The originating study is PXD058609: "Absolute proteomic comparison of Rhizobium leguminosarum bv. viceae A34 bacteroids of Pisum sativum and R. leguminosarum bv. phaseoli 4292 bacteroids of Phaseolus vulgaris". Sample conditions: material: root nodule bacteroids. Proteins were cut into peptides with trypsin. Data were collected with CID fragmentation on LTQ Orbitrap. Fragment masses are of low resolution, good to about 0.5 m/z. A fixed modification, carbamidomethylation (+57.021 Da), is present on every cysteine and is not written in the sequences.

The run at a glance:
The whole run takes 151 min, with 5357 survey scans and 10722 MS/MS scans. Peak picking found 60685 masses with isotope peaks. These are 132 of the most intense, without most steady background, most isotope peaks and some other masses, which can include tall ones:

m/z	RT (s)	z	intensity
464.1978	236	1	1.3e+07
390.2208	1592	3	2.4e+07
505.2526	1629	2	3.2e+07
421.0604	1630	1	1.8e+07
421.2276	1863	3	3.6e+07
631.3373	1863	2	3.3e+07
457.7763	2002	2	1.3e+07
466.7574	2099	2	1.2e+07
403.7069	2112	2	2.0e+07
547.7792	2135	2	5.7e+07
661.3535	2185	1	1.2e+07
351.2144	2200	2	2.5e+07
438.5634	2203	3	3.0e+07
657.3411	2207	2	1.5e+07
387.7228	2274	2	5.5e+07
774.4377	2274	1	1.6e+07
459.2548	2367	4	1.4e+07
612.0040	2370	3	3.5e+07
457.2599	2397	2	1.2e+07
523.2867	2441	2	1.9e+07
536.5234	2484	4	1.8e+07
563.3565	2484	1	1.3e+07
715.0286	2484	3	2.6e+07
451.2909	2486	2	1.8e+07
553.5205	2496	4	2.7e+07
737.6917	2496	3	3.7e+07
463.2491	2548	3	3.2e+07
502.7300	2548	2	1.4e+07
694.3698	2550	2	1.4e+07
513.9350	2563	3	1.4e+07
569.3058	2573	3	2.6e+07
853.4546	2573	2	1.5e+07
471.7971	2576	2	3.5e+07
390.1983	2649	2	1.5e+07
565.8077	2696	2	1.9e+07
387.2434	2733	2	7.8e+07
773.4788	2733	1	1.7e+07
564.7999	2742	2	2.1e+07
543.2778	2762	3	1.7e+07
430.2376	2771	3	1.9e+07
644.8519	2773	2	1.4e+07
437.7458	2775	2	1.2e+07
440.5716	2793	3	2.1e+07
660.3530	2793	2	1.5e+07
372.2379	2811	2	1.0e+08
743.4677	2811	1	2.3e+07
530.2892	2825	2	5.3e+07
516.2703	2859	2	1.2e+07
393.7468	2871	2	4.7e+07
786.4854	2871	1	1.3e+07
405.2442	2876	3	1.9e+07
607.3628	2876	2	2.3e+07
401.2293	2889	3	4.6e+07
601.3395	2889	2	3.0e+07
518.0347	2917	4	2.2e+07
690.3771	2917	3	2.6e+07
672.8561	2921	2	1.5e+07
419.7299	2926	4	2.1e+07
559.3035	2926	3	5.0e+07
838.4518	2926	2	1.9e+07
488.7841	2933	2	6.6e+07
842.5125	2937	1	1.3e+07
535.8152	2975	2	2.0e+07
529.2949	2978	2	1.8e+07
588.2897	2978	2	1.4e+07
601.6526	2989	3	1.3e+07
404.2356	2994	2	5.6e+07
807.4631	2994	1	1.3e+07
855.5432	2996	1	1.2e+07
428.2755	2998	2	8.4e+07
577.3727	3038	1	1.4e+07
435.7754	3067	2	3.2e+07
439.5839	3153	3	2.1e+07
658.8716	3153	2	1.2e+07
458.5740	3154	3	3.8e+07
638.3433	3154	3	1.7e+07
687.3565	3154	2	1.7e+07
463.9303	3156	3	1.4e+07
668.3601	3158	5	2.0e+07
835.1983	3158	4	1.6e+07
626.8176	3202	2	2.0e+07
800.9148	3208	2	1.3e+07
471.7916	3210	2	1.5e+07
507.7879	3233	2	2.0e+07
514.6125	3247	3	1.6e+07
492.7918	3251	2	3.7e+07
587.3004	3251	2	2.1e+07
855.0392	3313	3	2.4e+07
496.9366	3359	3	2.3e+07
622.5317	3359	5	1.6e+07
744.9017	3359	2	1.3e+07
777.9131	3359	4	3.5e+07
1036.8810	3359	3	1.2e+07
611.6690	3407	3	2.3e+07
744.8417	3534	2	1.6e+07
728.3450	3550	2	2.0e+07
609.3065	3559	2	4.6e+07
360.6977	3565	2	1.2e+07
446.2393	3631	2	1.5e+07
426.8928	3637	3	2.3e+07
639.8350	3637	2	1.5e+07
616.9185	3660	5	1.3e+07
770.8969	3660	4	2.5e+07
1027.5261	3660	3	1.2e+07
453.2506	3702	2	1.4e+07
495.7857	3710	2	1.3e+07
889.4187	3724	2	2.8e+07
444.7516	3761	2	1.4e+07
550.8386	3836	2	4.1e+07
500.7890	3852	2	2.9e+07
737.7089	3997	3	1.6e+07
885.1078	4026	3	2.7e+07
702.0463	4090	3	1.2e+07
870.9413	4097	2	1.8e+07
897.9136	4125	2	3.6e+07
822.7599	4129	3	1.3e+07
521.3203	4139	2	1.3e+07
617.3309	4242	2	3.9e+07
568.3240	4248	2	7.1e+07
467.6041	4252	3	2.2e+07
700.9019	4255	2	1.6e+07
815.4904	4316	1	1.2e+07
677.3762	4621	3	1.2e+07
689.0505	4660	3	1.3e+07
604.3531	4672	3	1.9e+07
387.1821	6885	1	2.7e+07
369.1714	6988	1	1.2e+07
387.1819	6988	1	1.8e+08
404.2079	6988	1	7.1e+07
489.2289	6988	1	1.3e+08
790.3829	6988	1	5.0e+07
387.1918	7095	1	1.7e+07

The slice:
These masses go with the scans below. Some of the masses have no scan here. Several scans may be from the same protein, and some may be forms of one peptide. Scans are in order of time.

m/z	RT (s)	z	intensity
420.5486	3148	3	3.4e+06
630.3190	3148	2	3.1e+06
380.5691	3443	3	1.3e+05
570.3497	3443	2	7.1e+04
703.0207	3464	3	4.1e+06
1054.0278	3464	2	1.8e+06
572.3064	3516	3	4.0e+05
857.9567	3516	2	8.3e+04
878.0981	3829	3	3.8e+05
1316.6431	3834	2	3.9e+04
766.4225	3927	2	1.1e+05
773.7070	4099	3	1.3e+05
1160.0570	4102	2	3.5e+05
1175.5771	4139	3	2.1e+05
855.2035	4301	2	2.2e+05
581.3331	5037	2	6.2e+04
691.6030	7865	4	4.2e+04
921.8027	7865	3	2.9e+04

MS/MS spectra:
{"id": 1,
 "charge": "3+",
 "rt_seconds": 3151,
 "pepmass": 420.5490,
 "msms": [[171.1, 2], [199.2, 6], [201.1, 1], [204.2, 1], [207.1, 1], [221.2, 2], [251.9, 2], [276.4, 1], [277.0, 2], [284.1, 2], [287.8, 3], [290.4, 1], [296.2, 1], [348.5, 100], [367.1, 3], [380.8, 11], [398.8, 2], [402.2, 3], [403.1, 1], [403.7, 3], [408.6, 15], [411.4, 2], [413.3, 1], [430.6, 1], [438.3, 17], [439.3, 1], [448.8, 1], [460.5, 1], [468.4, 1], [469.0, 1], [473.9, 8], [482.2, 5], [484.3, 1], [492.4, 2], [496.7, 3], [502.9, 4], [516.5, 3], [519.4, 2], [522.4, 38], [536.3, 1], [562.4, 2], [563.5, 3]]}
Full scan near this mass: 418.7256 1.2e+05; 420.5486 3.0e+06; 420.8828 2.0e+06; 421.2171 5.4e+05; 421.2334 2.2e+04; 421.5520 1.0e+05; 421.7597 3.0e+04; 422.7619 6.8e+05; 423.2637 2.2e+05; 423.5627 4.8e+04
Explained peaks: 287.8 (y5(2+)); 380.8 (y6(2+)); 438.3 (y7(2+)); 473.9 (y8(2+)); 522.4 (y9(2+)); 348.5 (y9(3+)); 367.1 (b4-H2O); 482.2 (b5-H2O)
Candidate sequences: {"ESPADWADLKK": "high"}

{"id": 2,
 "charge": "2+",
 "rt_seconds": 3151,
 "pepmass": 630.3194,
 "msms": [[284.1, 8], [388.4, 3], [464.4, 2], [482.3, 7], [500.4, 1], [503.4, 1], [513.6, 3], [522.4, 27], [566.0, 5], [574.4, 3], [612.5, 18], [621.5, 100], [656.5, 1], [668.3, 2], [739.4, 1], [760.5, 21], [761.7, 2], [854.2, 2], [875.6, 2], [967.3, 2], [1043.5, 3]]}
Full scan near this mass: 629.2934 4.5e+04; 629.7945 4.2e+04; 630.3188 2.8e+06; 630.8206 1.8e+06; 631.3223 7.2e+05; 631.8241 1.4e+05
Explained peaks: 388.4 (y3); 503.4 (y4); 574.4 (y5); 760.5 (y6); 522.4 (y9(2+)); 566.0 (y10(2+)); 500.4 (b5); 482.3 (b5-H2O); 668.3 (b6-H2O); 739.4 (b7-H2O); 621.5 (precursor-H2O(2+)); 761.7 (y6 13C)
Candidate sequences: {"ESPADWADLKK": "high"}

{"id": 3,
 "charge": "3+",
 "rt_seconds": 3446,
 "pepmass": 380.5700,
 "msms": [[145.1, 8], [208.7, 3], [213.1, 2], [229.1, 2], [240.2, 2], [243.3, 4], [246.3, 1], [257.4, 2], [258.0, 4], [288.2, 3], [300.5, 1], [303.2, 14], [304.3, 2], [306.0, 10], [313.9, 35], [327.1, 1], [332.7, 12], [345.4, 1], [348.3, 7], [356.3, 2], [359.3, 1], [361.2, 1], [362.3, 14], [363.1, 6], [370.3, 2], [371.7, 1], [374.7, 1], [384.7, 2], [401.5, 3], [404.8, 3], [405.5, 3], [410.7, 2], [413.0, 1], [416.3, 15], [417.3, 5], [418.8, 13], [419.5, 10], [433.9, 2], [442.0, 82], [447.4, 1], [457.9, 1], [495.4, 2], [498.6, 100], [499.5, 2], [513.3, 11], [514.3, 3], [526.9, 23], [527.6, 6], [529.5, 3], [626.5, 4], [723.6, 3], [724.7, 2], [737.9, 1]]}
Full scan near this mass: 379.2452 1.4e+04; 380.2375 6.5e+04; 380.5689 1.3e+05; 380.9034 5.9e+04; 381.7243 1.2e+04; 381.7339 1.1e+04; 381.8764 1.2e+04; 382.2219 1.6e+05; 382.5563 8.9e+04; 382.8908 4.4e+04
Explained peaks: 288.2 (y2); 401.5 (y3); 306.0 (y5(2+)); 442.0 (y7(2+)); 498.6 (y8(2+)); 332.7 (y8(3+)); 526.9 (y9(2+)); 145.1 (b2); 529.5 (b5); 313.9 (b6(2+))
Candidate sequences: {"SGLDRPILLR": "high"}

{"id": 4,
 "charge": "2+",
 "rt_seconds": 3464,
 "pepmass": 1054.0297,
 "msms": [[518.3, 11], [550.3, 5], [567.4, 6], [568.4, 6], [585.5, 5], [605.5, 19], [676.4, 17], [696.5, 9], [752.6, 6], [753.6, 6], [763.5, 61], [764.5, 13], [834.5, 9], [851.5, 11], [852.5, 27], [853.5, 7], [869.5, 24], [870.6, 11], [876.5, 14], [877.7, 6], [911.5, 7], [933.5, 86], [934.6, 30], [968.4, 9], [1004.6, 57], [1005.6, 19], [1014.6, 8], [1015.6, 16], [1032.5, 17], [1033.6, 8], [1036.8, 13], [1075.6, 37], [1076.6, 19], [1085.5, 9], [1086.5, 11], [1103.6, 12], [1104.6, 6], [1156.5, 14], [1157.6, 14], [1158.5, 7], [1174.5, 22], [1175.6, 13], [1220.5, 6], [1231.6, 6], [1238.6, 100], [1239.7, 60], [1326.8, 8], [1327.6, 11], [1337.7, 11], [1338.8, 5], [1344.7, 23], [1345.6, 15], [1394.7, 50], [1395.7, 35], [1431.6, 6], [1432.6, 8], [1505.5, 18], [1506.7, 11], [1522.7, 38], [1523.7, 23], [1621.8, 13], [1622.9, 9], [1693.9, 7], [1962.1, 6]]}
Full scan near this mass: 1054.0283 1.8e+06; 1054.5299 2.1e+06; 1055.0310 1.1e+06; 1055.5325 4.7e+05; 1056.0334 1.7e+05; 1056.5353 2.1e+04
Explained peaks: 518.3 (y6); 605.5 (y7); 676.4 (y8); 763.5 (y9); 876.5 (y10); 933.5 (y11); 1004.6 (y12); 1075.6 (y13); 1238.6 (y14); 1337.7 (y15); 1394.7 (y16); 1522.7 (y17); 1621.8 (y18); 968.4 (y21(2+)); 585.5 (b6); 869.5 (b9); 1032.5 (b10); 1103.6 (b11); 1174.5 (b12); 1231.6 (b13); 1344.7 (b14); 1431.6 (b15); 1220.5 (y14-H2O); 567.4 (b6-H2O); 696.5 (b7-NH3); 851.5 (b9-H2O); 852.5 (b9-NH3); 1014.6 (b10-H2O); 1015.6 (b10-NH3); 1085.5 (b11-H2O); 1086.5 (b11-NH3); 1156.5 (b12-H2O); 1326.8 (b14-H2O); 1327.6 (b14-NH3); 764.5 (y9 13C); 853.5 (b9-NH3 13C); 870.6 (b9 13C); 877.7 (y10 13C); 934.6 (y11 13C); 1005.6 (y12 13C); 1033.6 (b10 13C); 1076.6 (y13 13C); 1104.6 (b11 13C); 1175.6 (b12 13C); 1239.7 (y14 13C); 1338.8 (y15 13C); 1345.6 (b14 13C); 1395.7 (y16 13C); 1523.7 (y17 13C); 1622.9 (y18 13C)
Candidate sequences: {"TANQAVQGVYAAGLSASGGDAAK": "high"}

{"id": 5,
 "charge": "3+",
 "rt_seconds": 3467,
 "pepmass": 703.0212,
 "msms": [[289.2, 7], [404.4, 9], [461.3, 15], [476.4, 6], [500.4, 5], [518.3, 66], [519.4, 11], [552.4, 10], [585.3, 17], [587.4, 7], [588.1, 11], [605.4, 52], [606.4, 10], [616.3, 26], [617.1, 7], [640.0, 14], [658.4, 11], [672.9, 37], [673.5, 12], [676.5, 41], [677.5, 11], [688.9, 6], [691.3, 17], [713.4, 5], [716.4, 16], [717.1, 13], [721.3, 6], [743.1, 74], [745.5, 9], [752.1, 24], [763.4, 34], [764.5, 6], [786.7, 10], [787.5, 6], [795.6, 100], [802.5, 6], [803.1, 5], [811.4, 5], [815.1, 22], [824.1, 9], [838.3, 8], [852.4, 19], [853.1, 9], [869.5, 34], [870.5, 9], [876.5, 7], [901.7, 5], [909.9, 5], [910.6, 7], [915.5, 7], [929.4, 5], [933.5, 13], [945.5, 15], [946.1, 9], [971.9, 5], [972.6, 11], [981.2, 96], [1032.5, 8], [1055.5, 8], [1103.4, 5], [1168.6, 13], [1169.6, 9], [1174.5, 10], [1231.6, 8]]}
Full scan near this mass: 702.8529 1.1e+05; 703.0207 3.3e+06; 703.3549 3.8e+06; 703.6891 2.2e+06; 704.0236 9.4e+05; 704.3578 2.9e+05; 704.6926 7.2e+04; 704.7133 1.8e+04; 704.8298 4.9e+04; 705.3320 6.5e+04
Same neutral mass as scan 4, at another charge and at about the same time. Recurring here: scan 4's b12, b13, y6, y7, y8, y9, y10 and y11.
Explained peaks: 289.2 (y3); 404.4 (y4); 461.3 (y5); 518.3 (y6); 605.4 (y7); 676.5 (y8); 763.4 (y9); 876.5 (y10); 933.5 (y11); 811.4 (y18(2+)); 585.3 (b6); 713.4 (b7); 869.5 (b9); 1032.5 (b10); 552.4 (b11(2+)); 1174.5 (b12); 588.1 (b12(2+)); 1231.6 (b13); 616.3 (b13(2+)); 672.9 (b14(2+)); 716.4 (b15(2+)); 752.1 (b16(2+)); 795.6 (b17(2+)); 824.1 (b18(2+)); 945.5 (b21(2+)); 981.2 (b22(2+)); 587.4 (y7-H2O); 658.4 (y8-H2O); 745.5 (y9-H2O); 915.5 (y11-H2O); 688.9 (y16-H2O(2+)); 802.5 (y18-H2O(2+)); 743.1 (b16-H2O(2+)); 786.7 (b17-H2O(2+)); 815.1 (b18-H2O(2+)); 852.4 (b19(2+) or b9-NH3); 519.4 (y6 13C); 606.4 (y7 13C); 677.5 (y8 13C); 764.5 (y9 13C); 870.5 (b9 13C)
Candidate sequences: {"TANQAVQGVYAAGLSASGGDAAK": "high"}

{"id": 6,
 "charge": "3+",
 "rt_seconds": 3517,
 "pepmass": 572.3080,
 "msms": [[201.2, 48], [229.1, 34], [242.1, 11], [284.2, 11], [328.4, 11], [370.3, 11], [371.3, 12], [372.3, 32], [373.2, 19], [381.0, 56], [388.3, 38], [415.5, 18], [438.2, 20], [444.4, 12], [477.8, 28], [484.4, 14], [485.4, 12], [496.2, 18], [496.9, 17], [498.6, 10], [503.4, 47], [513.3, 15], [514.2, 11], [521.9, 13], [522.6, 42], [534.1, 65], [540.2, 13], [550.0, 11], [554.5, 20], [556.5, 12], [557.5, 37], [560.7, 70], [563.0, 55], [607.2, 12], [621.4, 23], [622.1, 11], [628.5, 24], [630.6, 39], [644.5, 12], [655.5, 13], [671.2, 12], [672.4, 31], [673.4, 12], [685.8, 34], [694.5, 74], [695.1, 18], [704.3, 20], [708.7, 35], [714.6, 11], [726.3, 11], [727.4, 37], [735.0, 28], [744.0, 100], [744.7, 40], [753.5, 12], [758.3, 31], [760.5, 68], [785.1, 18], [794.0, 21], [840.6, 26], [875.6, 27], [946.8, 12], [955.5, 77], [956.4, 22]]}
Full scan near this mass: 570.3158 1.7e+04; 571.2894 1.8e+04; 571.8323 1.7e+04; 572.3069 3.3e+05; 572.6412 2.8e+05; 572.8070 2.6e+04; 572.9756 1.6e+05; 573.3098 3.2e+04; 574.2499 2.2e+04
Relative to scan 2, the neutral mass is about 455.28 Da heavier. Recurring here: that scan's y3, y4, y6 and y9(2+). Shifted by that mass: scan 2's b5 to 955.5 (b9 here).
Explained peaks: 388.3 (y3); 503.4 (y4); 760.5 (y6); 381.0 (y6(2+)); 875.6 (y7); 522.6 (y9(2+)); 630.6 (y11(2+)); 694.5 (y12(2+)); 744.0 (y13(2+)); 534.1 (y14(3+)); 229.1 (b2); 672.4 (b6); 955.5 (b9); 785.1 (b14(2+)); 370.3 (y3-H2O); 371.3 (y3-NH3); 201.2 (a2); 655.5 (b12-H2O(2+) or b6-NH3); 673.4 (b6 13C); 956.4 (b9 13C)
Candidate sequences: {"DLVKESPADWADLKK": "high"}

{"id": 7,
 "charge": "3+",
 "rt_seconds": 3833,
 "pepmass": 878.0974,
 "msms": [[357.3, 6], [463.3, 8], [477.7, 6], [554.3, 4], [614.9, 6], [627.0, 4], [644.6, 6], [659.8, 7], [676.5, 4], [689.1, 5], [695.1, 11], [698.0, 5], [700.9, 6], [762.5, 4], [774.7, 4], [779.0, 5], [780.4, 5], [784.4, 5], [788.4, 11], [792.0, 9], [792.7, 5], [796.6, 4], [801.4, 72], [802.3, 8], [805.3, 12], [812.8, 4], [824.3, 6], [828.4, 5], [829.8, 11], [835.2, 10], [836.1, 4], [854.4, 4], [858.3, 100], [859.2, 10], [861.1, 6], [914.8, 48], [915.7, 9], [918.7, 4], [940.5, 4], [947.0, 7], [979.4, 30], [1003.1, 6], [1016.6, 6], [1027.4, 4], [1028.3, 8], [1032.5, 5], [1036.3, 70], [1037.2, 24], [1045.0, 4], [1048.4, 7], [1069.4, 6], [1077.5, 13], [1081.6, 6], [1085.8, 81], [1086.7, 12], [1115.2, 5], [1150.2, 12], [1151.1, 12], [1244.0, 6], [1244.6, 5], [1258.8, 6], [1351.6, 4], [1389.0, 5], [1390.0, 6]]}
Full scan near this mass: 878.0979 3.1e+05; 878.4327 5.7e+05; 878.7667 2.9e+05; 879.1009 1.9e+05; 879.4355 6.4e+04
Explained peaks: 644.6 (y6); 695.1 (y14(2+)); 801.4 (y16(2+)); 858.3 (y17(2+)); 914.8 (y18(2+)); 979.4 (y19(2+)); 1036.3 (y20(2+)); 1085.8 (y21(2+)); 1150.2 (y22(2+)); 463.3 (b4); 676.5 (b6); 805.3 (b7); 1032.5 (b9); 1244.6 (b11); 1151.1 (b22(2+)); 854.4 (y8-H2O); 792.0 (y16-H2O(2+)); 788.4 (b7-NH3)
Candidate sequences: {"YGLEVNELNPDAGSGDEVEAIKANK": "fairly high"}

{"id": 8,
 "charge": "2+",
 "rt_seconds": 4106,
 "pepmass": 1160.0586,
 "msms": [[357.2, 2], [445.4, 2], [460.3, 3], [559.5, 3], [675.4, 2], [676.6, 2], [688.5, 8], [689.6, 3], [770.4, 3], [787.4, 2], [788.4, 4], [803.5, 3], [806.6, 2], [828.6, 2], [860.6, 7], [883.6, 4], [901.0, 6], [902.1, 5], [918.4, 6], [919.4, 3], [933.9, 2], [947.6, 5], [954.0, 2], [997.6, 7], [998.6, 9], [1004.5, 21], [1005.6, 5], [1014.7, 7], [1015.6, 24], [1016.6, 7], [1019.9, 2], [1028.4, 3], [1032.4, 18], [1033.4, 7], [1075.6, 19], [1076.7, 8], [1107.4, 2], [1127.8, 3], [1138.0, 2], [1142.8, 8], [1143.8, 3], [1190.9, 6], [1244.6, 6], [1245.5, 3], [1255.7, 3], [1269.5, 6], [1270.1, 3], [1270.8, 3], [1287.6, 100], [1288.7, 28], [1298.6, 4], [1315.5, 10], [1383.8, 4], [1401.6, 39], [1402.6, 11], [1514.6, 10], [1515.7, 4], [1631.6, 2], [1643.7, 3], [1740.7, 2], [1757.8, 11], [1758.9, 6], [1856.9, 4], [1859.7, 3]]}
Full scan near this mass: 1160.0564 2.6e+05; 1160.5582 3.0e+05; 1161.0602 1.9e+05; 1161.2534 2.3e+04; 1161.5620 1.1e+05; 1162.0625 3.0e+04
Explained peaks: 460.3 (y4); 559.5 (y5); 688.5 (y6); 803.5 (y7); 947.6 (y9); 1075.6 (y11); 1287.6 (y13); 1401.6 (y14); 1514.6 (y15); 1643.7 (y16); 1757.8 (y17); 1856.9 (y18); 918.4 (b8); 1032.4 (b9); 1244.6 (b11); 1315.5 (b12); 1631.6 (b16); 1859.7 (b18); 1269.5 (y13-H2O); 787.4 (b7-H2O); 788.4 (b7-NH3); 1014.7 (b9-H2O); 1015.6 (b9-NH3); 1298.6 (b12-NH3); 1004.5 (y10 or a9); 689.6 (y6 13C); 919.4 (b8 13C); 1016.6 (b9-NH3 13C); 1033.4 (b9 13C); 1076.7 (y11 13C); 1245.5 (b11 13C); 1288.7 (y13 13C); 1402.6 (y14 13C); 1515.7 (y15 13C); 1758.9 (y17 13C)
Candidate sequences: {"YGLEVNELNPDAGSGDEVEAIK": "high"}

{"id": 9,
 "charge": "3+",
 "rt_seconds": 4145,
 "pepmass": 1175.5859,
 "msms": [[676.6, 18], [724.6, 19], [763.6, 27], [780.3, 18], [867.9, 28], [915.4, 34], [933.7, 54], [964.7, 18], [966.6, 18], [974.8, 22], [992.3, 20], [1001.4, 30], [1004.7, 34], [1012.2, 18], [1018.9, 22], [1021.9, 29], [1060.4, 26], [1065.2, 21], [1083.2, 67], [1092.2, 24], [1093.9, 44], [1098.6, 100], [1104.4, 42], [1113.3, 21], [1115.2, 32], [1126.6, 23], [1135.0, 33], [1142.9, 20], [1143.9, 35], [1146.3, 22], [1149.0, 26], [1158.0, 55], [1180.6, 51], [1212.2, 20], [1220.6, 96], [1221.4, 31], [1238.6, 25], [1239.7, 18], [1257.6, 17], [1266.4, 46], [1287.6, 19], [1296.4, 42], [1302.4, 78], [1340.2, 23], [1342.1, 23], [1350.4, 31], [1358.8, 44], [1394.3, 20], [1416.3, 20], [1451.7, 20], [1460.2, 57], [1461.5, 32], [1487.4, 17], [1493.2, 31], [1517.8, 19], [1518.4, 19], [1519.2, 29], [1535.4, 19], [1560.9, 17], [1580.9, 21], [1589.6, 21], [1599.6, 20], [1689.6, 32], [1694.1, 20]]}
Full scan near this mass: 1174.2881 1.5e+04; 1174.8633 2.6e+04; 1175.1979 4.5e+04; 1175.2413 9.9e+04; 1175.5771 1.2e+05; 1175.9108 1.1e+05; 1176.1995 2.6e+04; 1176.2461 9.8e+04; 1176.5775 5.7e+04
Explained peaks: 933.7 (y11); 1004.7 (y12); 1238.6 (y14); 1180.6 (y25(2+)); 1266.4 (y27(2+)); 1302.4 (y28(2+)); 1358.8 (y29(2+)); 1394.3 (y30(2+)); 1487.4 (y32(2+)); 1589.6 (b16); 1001.4 (b20(2+)); 1093.9 (b22(2+)); 1143.9 (b23(2+)); 1296.4 (b26(2+)); 1460.2 (b30(2+)); 1560.9 (b33(2+)); 1689.6 (b36(2+)); 1535.4 (y33-H2O(2+)); 780.3 (a8); 1239.7 (y14 13C)
Candidate sequences: {"SDYANSVALAGDPRTANQAVQGVYAAGLSASGGDAAK at M+1": "high"}

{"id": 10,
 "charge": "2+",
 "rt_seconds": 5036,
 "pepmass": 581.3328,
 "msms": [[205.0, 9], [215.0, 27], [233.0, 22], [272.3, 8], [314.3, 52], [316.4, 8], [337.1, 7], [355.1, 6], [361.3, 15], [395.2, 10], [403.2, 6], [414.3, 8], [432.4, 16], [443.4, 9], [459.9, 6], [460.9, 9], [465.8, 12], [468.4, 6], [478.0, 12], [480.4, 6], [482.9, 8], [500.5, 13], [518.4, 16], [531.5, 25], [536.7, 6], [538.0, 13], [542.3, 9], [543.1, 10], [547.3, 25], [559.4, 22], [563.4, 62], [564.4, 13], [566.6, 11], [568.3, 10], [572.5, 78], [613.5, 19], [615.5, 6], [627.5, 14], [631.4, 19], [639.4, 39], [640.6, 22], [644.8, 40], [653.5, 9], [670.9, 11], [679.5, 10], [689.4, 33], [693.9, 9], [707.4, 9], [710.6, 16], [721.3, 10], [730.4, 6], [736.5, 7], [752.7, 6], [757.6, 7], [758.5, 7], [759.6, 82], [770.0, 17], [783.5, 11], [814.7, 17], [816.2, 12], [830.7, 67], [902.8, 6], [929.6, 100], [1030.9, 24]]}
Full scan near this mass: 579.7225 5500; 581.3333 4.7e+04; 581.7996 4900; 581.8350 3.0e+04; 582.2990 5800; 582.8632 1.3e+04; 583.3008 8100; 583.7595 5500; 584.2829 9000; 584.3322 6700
Explained peaks: 361.3 (y3); 432.4 (y4); 531.5 (y5); 644.8 (y6); 759.6 (y7); 830.7 (y8); 929.6 (y9); 1030.9 (y10); 233.0 (b2); 403.2 (b4); 518.4 (b5); 631.4 (b6); 730.4 (b7); 902.8 (b9); 414.3 (y4-H2O); 627.5 (y6-NH3); 314.3 (b3-H2O); 500.5 (b5-H2O); 613.5 (b6-H2O); 783.5 (b8-H2O); 205.0 (a2); 572.5 (precursor-H2O(2+))
Candidate sequences: {"MTVADIVATLK": "high"}

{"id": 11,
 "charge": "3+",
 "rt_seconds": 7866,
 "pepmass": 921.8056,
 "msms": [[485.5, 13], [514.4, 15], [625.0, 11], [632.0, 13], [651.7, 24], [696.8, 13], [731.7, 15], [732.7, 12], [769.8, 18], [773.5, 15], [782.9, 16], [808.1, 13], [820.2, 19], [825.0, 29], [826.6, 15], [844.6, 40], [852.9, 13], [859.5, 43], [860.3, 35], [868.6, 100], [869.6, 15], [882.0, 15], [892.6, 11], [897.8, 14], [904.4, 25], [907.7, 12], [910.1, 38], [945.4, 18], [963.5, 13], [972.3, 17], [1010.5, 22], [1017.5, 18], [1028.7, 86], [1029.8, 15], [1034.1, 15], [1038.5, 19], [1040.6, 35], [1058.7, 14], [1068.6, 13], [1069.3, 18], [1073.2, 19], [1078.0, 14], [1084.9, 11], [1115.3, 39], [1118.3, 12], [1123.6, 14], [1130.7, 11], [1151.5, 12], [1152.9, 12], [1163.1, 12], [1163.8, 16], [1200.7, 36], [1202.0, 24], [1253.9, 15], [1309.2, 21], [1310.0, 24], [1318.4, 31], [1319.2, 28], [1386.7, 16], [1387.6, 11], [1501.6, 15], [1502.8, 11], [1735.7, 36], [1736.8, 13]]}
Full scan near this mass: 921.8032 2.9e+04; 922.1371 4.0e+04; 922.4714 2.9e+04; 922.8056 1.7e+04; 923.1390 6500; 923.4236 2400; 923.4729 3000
Explained peaks: 1040.6 (y10); 1200.7 (y11); 1386.7 (y12); 1501.6 (y13); 820.2 (y14(2+)); 1735.7 (y15); 868.6 (y15(2+)); 1017.5 (y18(2+)); 1118.3 (y20(2+)); 1253.9 (y23(2+)); 1318.4 (y24(2+)); 844.6 (b8); 1028.7 (b10); 632.0 (b12(2+)); 1115.3 (b20(2+)); 859.5 (y15-H2O(2+)); 1058.7 (y19-H2O(2+)); 826.6 (b8-H2O); 773.5 (b14-H2O(2+)); 882.0 (b16-H2O(2+)); 963.5 (b17-H2O(2+)); 1309.2 (b24(2+) or y24-H2O(2+)); 1029.8 (b10 13C); 1387.6 (y12 13C); 1502.8 (y13 13C); 1736.8 (y15 13C)
Candidate sequences: {"KEGTLTTIALPHDWCGYGEVIAGFK": "high"}

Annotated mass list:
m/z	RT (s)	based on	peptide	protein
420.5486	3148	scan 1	ESPADWADLKK	Bacterial extracellular solute-binding family protein (A0A2Z4YCE6)
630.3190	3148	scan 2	ESPADWADLKK	Bacterial extracellular solute-binding family protein (A0A2Z4YCE6)
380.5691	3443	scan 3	SGLDRPILLR	Extracellular solute-binding protein (A0A2Z4YPQ5)
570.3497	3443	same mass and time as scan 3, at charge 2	SGLDRPILLR	Extracellular solute-binding protein (A0A2Z4YPQ5)
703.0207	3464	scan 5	TANQAVQGVYAAGLSASGGDAAK	Bacterial extracellular solute-binding family protein (A0A2Z4YCE6)
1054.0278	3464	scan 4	TANQAVQGVYAAGLSASGGDAAK	Bacterial extracellular solute-binding family protein (A0A2Z4YCE6)
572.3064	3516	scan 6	DLVKESPADWADLKK	Bacterial extracellular solute-binding family protein (A0A2Z4YCE6)
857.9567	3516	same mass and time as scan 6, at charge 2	DLVKESPADWADLKK	Bacterial extracellular solute-binding family protein (A0A2Z4YCE6)
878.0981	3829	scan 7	YGLEVNELNPDAGSGDEVEAIKANK	Bacterial extracellular solute-binding family protein (A0A2Z4YCE6)
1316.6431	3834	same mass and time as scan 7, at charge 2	YGLEVNELNPDAGSGDEVEAIKANK	Bacterial extracellular solute-binding family protein (A0A2Z4YCE6)
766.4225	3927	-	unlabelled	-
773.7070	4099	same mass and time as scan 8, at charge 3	YGLEVNELNPDAGSGDEVEAIK	Bacterial extracellular solute-binding family protein (A0A2Z4YCE6)
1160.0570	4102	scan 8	YGLEVNELNPDAGSGDEVEAIK	Bacterial extracellular solute-binding family protein (A0A2Z4YCE6)
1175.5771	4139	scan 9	SDYANSVALAGDPRTANQAVQGVYAAGLSASGGDAAK at M+1	Bacterial extracellular solute-binding family protein (A0A2Z4YCE6)
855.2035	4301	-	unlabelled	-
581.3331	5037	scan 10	MTVADIVATLK	Extracellular solute-binding protein (A0A2Z4YPQ5)
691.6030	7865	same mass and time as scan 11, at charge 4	KEGTLTTIALPHDWCGYGEVIAGFK	Bacterial extracellular solute-binding family protein (A0A2Z4YCE6)
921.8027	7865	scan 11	KEGTLTTIALPHDWCGYGEVIAGFK	Bacterial extracellular solute-binding family protein (A0A2Z4YCE6)

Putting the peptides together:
- Scans 1, 2, 4, 5, 6, 7, 8, 9 and 11: 7 peptides of Bacterial extracellular solute-binding family protein (DLJ82_1506, A0A2Z4YCE6). These scans cover residues 37-61, 64-88 and 152-203 of its 367 residues.
- Scans 3 and 10: 2 peptides of Extracellular solute-binding protein (DLJ82_5625, A0A2Z4YPQ5). These scans cover residues 129-139 and 362-371 of its 526 residues.